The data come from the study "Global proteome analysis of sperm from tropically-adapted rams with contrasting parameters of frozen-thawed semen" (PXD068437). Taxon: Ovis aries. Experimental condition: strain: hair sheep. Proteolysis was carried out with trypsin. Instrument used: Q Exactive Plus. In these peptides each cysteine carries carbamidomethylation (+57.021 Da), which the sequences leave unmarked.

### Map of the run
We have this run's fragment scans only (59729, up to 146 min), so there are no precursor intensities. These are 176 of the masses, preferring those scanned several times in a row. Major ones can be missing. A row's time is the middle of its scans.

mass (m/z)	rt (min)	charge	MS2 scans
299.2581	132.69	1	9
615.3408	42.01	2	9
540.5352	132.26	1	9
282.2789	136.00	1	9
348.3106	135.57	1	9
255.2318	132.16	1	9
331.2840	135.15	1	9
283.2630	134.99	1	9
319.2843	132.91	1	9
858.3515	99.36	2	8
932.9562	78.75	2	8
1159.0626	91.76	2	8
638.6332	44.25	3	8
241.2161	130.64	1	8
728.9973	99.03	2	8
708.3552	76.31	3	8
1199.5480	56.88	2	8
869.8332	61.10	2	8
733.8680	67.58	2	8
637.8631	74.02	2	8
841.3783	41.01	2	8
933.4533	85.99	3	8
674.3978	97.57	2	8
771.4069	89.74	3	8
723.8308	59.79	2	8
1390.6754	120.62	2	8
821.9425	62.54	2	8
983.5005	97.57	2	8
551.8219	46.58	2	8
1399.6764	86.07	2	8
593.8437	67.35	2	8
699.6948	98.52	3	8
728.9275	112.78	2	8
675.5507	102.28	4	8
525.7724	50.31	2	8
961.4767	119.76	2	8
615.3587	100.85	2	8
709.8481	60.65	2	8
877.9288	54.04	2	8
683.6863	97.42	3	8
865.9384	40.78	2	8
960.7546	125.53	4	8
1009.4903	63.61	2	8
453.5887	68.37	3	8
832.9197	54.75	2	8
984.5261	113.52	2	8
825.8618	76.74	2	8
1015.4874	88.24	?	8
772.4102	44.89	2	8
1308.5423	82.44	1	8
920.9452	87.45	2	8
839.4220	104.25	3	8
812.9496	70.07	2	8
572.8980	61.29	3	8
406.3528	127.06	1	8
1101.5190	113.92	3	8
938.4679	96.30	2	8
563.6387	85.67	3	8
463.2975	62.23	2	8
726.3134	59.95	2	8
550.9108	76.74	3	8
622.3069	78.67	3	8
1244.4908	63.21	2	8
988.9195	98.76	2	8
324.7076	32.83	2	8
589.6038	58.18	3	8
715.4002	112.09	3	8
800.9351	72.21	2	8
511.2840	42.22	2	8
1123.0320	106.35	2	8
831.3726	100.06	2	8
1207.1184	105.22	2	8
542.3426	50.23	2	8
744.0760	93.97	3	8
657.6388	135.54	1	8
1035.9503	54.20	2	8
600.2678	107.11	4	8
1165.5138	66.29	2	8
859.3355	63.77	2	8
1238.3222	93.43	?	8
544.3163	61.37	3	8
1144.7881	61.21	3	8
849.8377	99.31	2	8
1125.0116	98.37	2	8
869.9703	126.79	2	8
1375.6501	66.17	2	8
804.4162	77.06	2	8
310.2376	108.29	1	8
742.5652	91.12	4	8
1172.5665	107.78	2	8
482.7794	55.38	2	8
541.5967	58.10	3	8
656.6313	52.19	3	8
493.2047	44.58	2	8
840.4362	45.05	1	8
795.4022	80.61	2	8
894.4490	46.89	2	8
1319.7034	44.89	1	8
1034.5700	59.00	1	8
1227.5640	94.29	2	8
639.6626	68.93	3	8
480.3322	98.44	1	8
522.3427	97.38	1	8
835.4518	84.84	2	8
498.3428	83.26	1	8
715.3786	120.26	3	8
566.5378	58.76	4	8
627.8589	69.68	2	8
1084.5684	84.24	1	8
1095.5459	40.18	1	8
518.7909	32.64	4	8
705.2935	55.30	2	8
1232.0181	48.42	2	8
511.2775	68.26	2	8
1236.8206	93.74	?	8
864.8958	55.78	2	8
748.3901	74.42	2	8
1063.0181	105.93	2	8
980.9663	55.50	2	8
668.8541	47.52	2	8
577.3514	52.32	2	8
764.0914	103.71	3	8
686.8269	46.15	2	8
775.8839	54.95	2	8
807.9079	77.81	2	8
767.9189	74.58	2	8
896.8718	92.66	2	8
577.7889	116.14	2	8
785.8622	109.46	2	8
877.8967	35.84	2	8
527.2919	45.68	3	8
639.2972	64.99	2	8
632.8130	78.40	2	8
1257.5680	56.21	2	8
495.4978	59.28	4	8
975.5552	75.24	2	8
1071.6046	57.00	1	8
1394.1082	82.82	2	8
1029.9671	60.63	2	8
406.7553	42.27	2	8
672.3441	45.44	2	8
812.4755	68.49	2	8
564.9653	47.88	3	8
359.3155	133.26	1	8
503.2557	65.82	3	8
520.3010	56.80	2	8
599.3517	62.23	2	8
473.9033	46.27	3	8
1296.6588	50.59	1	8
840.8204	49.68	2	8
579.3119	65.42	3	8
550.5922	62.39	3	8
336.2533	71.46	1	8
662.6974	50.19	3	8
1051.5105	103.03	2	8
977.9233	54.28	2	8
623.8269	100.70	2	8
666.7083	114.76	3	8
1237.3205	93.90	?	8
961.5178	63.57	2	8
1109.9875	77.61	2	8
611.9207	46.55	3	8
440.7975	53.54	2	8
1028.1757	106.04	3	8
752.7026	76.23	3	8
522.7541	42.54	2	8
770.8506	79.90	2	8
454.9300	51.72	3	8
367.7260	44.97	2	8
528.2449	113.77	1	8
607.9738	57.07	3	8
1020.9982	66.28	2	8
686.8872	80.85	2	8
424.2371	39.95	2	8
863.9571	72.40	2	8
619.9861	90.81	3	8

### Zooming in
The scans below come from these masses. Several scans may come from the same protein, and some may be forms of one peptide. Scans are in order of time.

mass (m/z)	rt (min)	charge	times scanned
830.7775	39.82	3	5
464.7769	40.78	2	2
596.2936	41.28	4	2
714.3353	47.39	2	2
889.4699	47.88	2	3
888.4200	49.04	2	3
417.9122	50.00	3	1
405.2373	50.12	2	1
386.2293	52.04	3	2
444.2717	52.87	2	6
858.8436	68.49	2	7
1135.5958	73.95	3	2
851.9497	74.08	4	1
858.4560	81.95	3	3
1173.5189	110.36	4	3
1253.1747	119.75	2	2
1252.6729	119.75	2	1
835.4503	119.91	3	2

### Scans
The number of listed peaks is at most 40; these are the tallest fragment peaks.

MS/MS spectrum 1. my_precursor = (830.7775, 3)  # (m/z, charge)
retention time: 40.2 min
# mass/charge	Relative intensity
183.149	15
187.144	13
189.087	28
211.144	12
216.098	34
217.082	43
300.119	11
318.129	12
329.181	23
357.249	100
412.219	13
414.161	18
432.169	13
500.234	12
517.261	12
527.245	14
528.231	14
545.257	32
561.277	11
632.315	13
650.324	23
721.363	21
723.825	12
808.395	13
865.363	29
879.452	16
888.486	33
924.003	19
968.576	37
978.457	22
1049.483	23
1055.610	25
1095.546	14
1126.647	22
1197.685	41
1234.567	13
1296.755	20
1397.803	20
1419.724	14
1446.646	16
Peak identities: y17 2+ at 888.486, b3 at 329.181, y17-H2O 2+ at 879.452, b5-NH3 at 527.245
Potential peptides:
#1 TVQSQIGPPLTDSRPLGSPPNATR isolated at M+1 [0.30]
#2 none of these [0.70]

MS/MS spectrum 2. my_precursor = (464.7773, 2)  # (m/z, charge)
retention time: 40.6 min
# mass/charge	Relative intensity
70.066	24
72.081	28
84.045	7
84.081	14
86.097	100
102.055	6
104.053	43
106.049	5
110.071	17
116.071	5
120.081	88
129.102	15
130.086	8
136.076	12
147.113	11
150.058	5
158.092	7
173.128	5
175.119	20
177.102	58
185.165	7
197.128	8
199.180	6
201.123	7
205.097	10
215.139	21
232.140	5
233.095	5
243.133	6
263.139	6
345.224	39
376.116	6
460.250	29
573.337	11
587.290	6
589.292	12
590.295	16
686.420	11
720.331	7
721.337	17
Peak identities: y1 at 175.119, y3 at 345.224, y4 at 460.250, y5 at 573.337, y6 at 686.420, b2 at 243.133, y1-NH3 at 158.092, a1 at 102.055, a2 at 215.139, imm. V at 72.081, imm. E-H2O at 84.045, imm. L/I at 86.097
Potential peptides:
#1 EILLDVAR [0.99]

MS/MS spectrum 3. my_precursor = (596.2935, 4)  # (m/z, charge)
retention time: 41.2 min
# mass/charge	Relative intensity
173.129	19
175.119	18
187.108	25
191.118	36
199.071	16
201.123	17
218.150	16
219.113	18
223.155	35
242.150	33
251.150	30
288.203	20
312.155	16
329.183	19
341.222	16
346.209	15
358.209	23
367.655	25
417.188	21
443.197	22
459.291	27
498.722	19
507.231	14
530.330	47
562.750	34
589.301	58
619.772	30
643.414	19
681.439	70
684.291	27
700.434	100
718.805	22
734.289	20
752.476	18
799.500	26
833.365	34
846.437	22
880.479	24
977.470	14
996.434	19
Peak identities: y2 at 218.150, y3 at 346.209, y4 at 459.291, y5 at 530.330, y6 at 643.414, y7 at 700.434, y8 at 799.500, b2 at 251.150, b6 2+ at 367.655, b7 at 833.365, b7 2+ at 417.188, b8 at 996.434, b8 2+ at 498.722, b9 2+ at 562.750, b10 2+ at 619.772, b11 2+ at 684.291, y2-NH3 at 201.123, y3-NH3 at 329.183, b12-H2O 2+ at 718.805, a2 at 223.155, internal LQ at 242.150
Potential peptides:
#1 HIDCAHVYQNESEVGLALQAK [0.99]

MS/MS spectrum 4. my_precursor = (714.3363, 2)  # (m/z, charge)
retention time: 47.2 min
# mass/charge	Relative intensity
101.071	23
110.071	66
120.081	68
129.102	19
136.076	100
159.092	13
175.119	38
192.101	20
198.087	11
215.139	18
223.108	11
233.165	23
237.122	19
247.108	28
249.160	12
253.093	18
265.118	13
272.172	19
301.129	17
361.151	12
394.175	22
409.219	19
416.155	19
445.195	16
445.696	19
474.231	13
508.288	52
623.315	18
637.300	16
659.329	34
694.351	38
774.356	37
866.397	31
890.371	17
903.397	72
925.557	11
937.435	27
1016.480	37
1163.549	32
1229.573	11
Peak identities: y1 at 175.119, y2 at 272.172, y5 at 659.329, y6 at 774.356, y7 at 903.397, y8 at 1016.480, y9 at 1163.549, b2 at 265.118, b2-H2O at 247.108, b3-H2O at 394.175, a2 at 237.122, imm. F at 120.081, imm. Y at 136.076
Potential peptides:
#1 YTFIEDCINPR [0.99]

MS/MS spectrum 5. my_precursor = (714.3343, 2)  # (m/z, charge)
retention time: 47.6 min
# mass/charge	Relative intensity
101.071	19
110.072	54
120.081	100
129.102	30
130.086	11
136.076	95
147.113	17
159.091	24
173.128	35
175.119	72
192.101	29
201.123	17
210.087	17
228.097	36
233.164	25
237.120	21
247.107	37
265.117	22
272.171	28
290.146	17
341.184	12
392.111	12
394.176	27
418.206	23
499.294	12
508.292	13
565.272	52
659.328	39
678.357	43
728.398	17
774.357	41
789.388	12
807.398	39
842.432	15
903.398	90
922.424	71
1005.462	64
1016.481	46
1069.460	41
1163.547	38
The same precursor as scan 4 and at about the same time. Shared peaks include that scan's b2, y1, y2, y5, y6, y7, y8 and y9.
Peak identities: y1 at 175.119, y2 at 272.171, y4 at 499.294, y5 at 659.328, y6 at 774.357, y7 at 903.398, y8 at 1016.481, y9 at 1163.547, b2 at 265.117, b2-H2O at 247.107, b3-H2O at 394.176, a2 at 237.120, imm. F at 120.081, imm. Y at 136.076
Potential peptides:
#1 YTFIEDCINPR [0.99]
Further peaks fit a co-eluting peptide: ASSIM[Oxidation]DELFQDR/2 at m/z 714.33, with y2 at 290.146, y3 at 418.206, y4 at 565.272, y5 at 678.357, y6 at 807.398, y7 at 922.424, y8 at 1069.460

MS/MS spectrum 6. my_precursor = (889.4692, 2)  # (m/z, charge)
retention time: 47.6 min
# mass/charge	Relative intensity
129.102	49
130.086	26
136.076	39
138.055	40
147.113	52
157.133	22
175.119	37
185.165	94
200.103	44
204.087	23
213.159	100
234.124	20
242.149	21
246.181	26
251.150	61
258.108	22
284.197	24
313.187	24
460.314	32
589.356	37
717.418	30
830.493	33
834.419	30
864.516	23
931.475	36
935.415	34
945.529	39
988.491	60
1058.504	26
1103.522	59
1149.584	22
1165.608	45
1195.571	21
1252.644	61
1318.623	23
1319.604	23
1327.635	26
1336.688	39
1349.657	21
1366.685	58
Peak identities: y1 at 147.113, y2 at 246.181, y4 at 460.314, y5 at 589.356, y6 at 717.418, y7 at 830.493, y8 at 945.529, y10 at 1165.608, y11 at 1252.644, y12 at 1366.685, b2 at 213.159, b3 at 284.197, b12 at 1318.623, y1-H2O at 129.102, y1-NH3 at 130.086, y12-NH3 at 1349.657, a2 at 185.165, internal AQ at 200.103, internal LQ at 242.149, internal QE at 258.108, internal LAQ at 313.187, imm. Y at 136.076
Potential peptides:
#1 VLAQNSGYDLQETLVK [0.99]

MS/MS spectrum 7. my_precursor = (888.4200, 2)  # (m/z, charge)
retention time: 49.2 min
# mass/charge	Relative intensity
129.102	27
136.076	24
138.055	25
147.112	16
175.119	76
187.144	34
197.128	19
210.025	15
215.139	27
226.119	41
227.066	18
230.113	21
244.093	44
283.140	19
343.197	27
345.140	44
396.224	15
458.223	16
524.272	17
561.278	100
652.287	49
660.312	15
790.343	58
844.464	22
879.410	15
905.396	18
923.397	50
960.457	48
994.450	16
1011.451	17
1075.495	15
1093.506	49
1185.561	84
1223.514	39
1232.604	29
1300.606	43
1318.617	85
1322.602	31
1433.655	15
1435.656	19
Peak identities: none made
Potential peptides: unassigned

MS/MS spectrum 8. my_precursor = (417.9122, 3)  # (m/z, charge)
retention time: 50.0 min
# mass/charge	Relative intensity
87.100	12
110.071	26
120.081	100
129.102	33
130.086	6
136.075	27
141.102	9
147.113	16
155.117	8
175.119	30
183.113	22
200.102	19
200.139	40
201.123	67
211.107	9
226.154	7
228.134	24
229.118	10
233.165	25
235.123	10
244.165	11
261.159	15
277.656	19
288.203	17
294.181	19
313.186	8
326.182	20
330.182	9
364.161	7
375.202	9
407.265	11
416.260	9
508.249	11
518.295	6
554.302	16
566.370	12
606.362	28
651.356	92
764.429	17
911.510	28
Peak identities: y1 at 175.119, y2 at 288.203, y4 at 554.302, y4 2+ at 277.656, y5 at 651.356, y5 2+ at 326.182, y7 at 911.510, b2 at 228.134, b2-NH3 at 211.107, a2 at 200.139, internal IF-CO at 233.165, internal IF at 261.159, internal PHE at 364.161, internal NIF at 375.202, imm. H at 110.071, imm. F at 120.081
Potential peptides:
#1 INIFLPHEIR [0.99]

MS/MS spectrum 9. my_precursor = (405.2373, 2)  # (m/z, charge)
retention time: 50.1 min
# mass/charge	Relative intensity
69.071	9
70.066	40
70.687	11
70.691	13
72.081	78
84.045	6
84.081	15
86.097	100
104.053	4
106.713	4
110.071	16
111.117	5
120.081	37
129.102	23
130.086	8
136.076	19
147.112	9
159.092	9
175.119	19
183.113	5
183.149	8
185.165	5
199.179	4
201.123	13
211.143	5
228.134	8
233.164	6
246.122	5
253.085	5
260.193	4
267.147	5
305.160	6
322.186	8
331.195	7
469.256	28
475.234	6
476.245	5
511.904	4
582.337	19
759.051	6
Peak identities: y1 at 175.119, y2 at 322.186, y3 at 469.256, y4 at 582.337, b3 at 228.134, y2-NH3 at 305.160, imm. V at 72.081, imm. L/I at 86.097, imm. F at 120.081
Potential peptides:
#1 AGVLFFR [0.90]

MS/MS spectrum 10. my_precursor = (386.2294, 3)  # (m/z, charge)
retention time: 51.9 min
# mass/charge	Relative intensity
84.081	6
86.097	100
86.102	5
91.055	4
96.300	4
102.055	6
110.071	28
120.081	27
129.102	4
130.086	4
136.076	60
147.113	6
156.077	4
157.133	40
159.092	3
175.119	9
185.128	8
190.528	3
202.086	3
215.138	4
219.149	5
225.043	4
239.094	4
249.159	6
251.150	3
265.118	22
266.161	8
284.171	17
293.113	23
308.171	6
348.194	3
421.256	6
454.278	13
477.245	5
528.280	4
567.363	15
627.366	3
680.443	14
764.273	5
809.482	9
Peak identities: y1 at 147.113, y2 at 284.171, y4 at 454.278, y5 at 567.363, y6 at 680.443, y7 at 809.482, b2 at 185.128, b3 at 348.194, y1-H2O at 129.102, y1-NH3 at 130.086, y2-H2O at 266.161, a2 at 157.133, internal LH at 251.150, internal YE-CO at 265.118, internal YE at 293.113, internal GLH at 308.171, internal LGLH at 421.256, imm. K-NH3 at 84.081, imm. L/I at 86.097, imm. E at 102.055, imm. H at 110.071, imm. Y at 136.076
Potential peptides:
#1 ALYEILGLHK [0.99]

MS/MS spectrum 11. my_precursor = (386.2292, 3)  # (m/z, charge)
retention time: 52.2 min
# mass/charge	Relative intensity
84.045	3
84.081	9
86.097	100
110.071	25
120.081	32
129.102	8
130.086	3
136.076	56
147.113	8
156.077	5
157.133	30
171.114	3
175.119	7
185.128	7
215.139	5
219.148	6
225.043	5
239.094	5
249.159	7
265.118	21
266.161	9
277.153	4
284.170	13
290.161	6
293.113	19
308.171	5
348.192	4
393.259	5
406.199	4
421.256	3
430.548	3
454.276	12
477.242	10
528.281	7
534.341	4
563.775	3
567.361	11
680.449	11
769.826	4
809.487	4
Same precursor as scan 10 and at about the same time. The peaks in common include scan 10's b2, b3, y1, y2, y4, y5, y6 and y7.
Peak identities: y1 at 147.113, y2 at 284.170, y4 at 454.276, y5 at 567.361, y6 at 680.449, y7 at 809.487, b2 at 185.128, b3 at 348.192, y1-H2O at 129.102, y1-NH3 at 130.086, y2-H2O at 266.161, a2 at 157.133, internal LG at 171.114, internal LY-CO at 249.159, internal YE-CO at 265.118, internal LY at 277.153, internal YE at 293.113, internal GLH at 308.171, internal LYE at 406.199, internal LGLH at 421.256, imm. E-H2O at 84.045, imm. K-NH3 at 84.081, imm. L/I at 86.097, imm. H at 110.071, imm. Y at 136.076
Potential peptides:
#1 ALYEILGLHK [0.99]

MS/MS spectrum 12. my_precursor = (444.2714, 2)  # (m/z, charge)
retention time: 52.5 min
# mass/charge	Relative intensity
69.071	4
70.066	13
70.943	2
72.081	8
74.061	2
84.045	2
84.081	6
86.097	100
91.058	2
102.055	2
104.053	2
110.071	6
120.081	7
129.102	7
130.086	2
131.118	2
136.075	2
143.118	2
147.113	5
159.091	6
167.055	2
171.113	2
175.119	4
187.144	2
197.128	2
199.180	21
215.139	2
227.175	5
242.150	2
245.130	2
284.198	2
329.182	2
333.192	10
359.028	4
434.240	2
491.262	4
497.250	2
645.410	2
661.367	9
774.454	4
Peak identities: y1 at 147.113, y2 at 333.192, y3 at 434.240, y4 at 491.262, y6 at 661.367, y7 at 774.454, b2 at 227.175, b3 at 284.198, y1-H2O at 129.102, y1-NH3 at 130.086, a2 at 199.180, internal LG-CO at 143.118, internal LG at 171.113, internal GLGT at 329.182, imm. T at 74.061, imm. K-NH3 at 84.081, imm. L/I at 86.097, imm. W at 159.091
Potential peptides:
#1 ILGLGTWK [0.95]

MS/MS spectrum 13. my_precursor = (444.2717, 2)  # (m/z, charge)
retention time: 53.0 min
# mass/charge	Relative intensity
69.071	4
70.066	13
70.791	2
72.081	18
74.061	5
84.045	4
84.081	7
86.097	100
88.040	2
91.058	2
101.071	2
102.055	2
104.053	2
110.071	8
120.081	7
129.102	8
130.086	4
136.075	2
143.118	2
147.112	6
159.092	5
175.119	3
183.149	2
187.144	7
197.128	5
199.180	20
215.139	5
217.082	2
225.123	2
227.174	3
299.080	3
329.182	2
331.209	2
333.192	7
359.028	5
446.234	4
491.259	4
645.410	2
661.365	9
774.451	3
The same precursor as scan 12 and at about the same time. Shared peaks include that scan's b2, y1, y2, y4, y6 and y7.
Peak identities: y1 at 147.112, y2 at 333.192, y4 at 491.259, y6 at 661.365, y7 at 774.451, b2 at 227.174, y1-H2O at 129.102, y1-NH3 at 130.086, a2 at 199.180, internal GLGT at 329.182, imm. T at 74.061, imm. K-NH3 at 84.081, imm. L/I at 86.097, imm. W at 159.092
Potential peptides:
#1 ILGLGTWK [0.95]

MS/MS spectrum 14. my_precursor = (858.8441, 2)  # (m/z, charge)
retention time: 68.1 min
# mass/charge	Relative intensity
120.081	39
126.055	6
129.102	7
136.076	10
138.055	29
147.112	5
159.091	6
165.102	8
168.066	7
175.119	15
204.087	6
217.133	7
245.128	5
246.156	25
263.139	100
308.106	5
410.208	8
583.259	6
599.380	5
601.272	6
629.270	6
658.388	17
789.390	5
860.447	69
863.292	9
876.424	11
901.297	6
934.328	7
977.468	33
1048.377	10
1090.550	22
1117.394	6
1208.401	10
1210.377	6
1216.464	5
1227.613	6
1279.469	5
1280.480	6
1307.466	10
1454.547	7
Peak identities: none made
Potential peptides: none found

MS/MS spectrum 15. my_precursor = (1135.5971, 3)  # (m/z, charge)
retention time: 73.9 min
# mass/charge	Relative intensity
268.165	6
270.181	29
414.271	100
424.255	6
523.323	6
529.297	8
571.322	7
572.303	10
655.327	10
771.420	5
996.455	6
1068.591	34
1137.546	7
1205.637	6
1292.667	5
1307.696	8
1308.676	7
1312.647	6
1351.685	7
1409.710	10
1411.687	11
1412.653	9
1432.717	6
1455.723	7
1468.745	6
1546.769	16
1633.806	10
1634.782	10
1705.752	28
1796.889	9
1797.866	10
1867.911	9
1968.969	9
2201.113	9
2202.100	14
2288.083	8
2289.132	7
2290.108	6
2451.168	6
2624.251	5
Peak identities: y4 at 414.271, y5 at 529.297, y7 at 771.420, y10 at 1068.591, y12 at 1312.647, y13 at 1409.710, y26 2+ at 1432.717, b3 at 270.181, b6-H2O at 523.323, b25-H2O 2+ at 1308.676, internal PLG at 268.165, internal PSILED at 655.327
Potential peptides:
#1 GIVVTAYSPLGSPDRPWAKPEDPSILEDPGIK [0.90]

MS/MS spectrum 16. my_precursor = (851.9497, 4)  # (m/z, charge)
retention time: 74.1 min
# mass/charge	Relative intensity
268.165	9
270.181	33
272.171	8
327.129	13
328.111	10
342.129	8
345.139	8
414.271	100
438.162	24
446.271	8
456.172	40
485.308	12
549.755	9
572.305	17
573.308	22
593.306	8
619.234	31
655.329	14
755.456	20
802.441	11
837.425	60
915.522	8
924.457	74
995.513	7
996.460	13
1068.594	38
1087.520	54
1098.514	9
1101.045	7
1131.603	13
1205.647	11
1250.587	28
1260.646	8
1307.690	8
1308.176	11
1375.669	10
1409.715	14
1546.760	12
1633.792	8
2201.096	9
The same neutral mass as scan 15, in a different charge state and at about the same time. Recurring here: scan 15's b3, y4, y10 and y13.
Peak identities: y4 at 414.271, y10 at 1068.594, y13 at 1409.715, y24 2+ at 1307.690, b3 at 270.181, internal PLG at 268.165, internal PED at 342.129, internal PSILED at 655.329
Potential peptides:
#1 GIVVTAYSPLGSPDRPWAKPEDPSILEDPGIK [0.60]
#2 none of these [0.40]

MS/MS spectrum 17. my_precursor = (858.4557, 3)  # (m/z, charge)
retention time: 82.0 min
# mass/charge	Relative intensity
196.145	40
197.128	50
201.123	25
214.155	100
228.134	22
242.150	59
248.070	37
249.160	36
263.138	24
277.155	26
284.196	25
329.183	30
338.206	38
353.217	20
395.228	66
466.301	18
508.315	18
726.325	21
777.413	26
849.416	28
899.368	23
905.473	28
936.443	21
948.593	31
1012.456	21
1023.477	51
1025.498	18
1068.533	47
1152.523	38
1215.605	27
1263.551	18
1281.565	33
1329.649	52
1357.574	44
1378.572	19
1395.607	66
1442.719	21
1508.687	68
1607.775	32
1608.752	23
Peak identities: y4-NH3 at 395.228, y5-NH3 at 508.315, b2-H2O at 197.128
Potential peptides:
#1 TIVYDLDTSGGLMEQIQALLAPPK [0.40]
#2 VTVTGTRNTFVPDTPGRHFLAMR [0.05]
#3 none of these [0.55]

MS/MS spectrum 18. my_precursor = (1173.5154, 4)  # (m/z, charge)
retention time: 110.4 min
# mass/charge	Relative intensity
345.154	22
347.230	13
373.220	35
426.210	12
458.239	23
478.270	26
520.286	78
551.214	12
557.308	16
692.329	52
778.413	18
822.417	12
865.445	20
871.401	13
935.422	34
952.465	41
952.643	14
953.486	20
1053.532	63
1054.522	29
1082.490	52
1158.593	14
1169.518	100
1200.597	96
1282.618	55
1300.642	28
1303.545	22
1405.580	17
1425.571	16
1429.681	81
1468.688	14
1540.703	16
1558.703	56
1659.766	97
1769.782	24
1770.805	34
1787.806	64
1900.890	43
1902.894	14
Peak identities: none made
Potential peptides: not identified

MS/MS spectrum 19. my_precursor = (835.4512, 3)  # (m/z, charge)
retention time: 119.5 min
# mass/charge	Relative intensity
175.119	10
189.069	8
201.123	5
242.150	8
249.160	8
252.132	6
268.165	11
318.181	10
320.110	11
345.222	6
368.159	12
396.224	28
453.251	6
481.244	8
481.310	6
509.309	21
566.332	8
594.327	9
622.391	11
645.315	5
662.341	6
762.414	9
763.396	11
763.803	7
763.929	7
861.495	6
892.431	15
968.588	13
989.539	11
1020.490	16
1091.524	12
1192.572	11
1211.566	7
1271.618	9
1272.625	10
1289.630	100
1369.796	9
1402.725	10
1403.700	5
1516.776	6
Peak identities: y1 at 175.119, y3 at 345.222, y5 at 662.341, y6 at 763.396, y7 at 892.431, y8 at 1020.490, y9 at 1091.524, y10 at 1192.572, y11 at 1289.630, y11 2+ at 645.315, y12 at 1402.725, b3 at 368.159, b4 at 481.244, b5 at 594.327, b7 at 762.414, b8 at 861.495, b9 at 989.539, y11-H2O at 1271.618, a4 at 453.251, a5 at 566.332, internal QI at 242.150, internal PAV at 268.165, internal GFL at 318.181, internal PAVQ at 396.224, internal PAVQI at 509.309, internal PAVQII at 622.391, y11-H2O isotope at 1272.625
Potential peptides:
#1 YGFLLPAVQIIPTAQETWMAVR [0.99]

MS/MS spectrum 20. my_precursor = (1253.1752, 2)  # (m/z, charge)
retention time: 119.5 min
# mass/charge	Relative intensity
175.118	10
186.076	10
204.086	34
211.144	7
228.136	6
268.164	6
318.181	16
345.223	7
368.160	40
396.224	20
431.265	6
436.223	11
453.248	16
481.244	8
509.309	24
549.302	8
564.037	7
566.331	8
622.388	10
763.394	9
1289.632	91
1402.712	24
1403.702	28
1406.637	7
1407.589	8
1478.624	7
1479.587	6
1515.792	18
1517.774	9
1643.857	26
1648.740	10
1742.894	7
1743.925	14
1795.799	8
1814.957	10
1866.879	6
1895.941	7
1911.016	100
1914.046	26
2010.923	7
Peak identities: y1 at 175.118, y3 at 345.223, y6 at 763.394, y11 at 1289.632, y12 at 1402.712, y13 at 1515.792, y14 at 1643.857, y17 at 1911.016, b3 at 368.160, b4 at 481.244, a4 at 453.248, internal LP at 211.144, internal VQ at 228.136, internal PAV at 268.164, internal GFL at 318.181, internal PAVQ at 396.224, internal GFLL at 431.265, internal PAVQI at 509.309, internal PAVQII at 622.388
Potential peptides:
#1 YGFLLPAVQIIPTAQETWMAVR isolated at M+1 [0.99]

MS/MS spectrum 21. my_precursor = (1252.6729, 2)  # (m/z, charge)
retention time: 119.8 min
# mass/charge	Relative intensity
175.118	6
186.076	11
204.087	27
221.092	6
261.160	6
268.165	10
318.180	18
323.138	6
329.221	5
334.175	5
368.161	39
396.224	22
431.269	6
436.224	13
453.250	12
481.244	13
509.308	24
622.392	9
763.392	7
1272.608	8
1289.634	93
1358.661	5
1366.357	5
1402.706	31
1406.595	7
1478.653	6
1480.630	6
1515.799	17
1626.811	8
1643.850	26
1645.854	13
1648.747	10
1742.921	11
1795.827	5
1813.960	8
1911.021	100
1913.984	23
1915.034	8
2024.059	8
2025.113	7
Same neutral mass as scan 19, at another charge and at about the same time. Shared peaks include that scan's b3, b4, y1, y6, y11 and y12.
Peak identities: y1 at 175.118, y6 at 763.392, y11 at 1289.634, y12 at 1402.706, y13 at 1515.799, y14 at 1643.850, y15 at 1742.921, y16 at 1813.960, y17 at 1911.021, b2 at 221.092, b3 at 368.161, b4 at 481.244, y11-NH3 at 1272.608, y14-NH3 at 1626.811, a4 at 453.250, internal FL at 261.160, internal PAV at 268.165, internal GFL at 318.180, internal PAVQ at 396.224, internal PAVQI at 509.308, internal PAVQII at 622.392
Potential peptides:
#1 YGFLLPAVQIIPTAQETWMAVR [0.99]

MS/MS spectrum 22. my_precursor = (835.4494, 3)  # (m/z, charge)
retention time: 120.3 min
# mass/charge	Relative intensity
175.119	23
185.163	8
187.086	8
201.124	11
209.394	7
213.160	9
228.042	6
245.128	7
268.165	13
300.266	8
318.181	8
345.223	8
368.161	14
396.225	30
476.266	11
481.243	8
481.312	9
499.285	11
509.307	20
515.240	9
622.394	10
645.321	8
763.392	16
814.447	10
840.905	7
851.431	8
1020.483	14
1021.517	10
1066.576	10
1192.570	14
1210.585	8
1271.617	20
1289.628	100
The same neutral mass as scan 21, in a different charge state. The peaks in common include scan 21's b3, b4, y1, y6 and y11.
Peak identities: y1 at 175.119, y3 at 345.223, y4 at 476.266, y6 at 763.392, y8 at 1020.483, y10 at 1192.570, y11 at 1289.628, y11 2+ at 645.321, b3 at 368.161, b4 at 481.243, y11-H2O at 1271.617, internal PAV at 268.165, internal GFL at 318.181, internal PAVQ at 396.225, internal PAVQI at 509.307, internal PAVQII at 622.394
Potential peptides:
#1 YGFLLPAVQIIPTAQETWMAVR [0.90]

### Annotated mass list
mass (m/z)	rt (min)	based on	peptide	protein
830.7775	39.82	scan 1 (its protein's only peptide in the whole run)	TVQSQIGPPLTDSRPLGSPPNATR isolated at M+1 (only a guess)	PHF12, if the peptide is right (rests on one peptide)
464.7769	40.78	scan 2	EILLDVAR	T-complex protein 1 subunit zeta-2 (A0A836A9B6)
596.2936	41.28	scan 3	HIDCAHVYQNESEVGLALQAK	Aldo-keto reductase family 1 member B1 (A0A836AH49)
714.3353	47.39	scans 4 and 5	YTFIEDCINPR	T-complex protein 1 subunit zeta-2 (A0A836A9B6)
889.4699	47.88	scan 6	VLAQNSGYDLQETLVK	T-complex protein 1 subunit zeta-2 (A0A836A9B6)
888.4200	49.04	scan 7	unassigned	-
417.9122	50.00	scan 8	INIFLPHEIR	EFCAB5
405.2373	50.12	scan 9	AGVLFFR	EFCAB5
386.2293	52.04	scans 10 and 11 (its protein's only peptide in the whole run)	ALYEILGLHK	DNAJC5B (rests on one peptide)
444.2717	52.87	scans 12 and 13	ILGLGTWK	Aldo-keto reductase family 1 member B1 (A0A836AH49)
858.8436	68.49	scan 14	unassigned	-
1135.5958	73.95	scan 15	GIVVTAYSPLGSPDRPWAKPEDPSILEDPGIK	Aldo-keto reductase family 1 member B1 (A0A836AH49)
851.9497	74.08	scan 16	GIVVTAYSPLGSPDRPWAKPEDPSILEDPGIK (uncertain)	Aldo-keto reductase family 1 member B1 (A0A836AH49), if the peptide is right
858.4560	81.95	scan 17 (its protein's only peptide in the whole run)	TIVYDLDTSGGLMEQIQALLAPPK (only a guess)	PHF12, if the peptide is right (rests on one peptide)
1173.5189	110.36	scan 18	unassigned	-
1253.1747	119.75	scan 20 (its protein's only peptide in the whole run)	YGFLLPAVQIIPTAQETWMAVR isolated at M+1	Carboxypeptidase A1 (A0A6P7E1T2) (rests on one peptide)
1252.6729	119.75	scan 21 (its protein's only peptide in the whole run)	YGFLLPAVQIIPTAQETWMAVR	Carboxypeptidase A1 (A0A6P7E1T2) (rests on one peptide)
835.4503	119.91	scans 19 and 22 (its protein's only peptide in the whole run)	YGFLLPAVQIIPTAQETWMAVR	Carboxypeptidase A1 (A0A6P7E1T2) (rests on one peptide)

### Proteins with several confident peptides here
- Scans 2, 4, 5 and 6: 3 peptides of T-complex protein 1 subunit zeta-2 (JEQ12_003319, A0A836A9B6). These scans cover residues 146-153, 360-370 and 450-465 of its 566 residues.
- Scans 3, 12, 13 and 15: 3 peptides of Aldo-keto reductase family 1 member B1 (JEQ12_015732, A0A836AH49). These scans cover residues 15-22, 42-62 and 204-235 of its 484 residues. Scan 16 may belong here too.
- Scans 8 and 9: 2 peptides of EF-hand calcium binding domain 5 (EFCAB5, A0AC11BUM7). These scans cover residues 1154-1163 and 1347-1353 of its 1524 residues.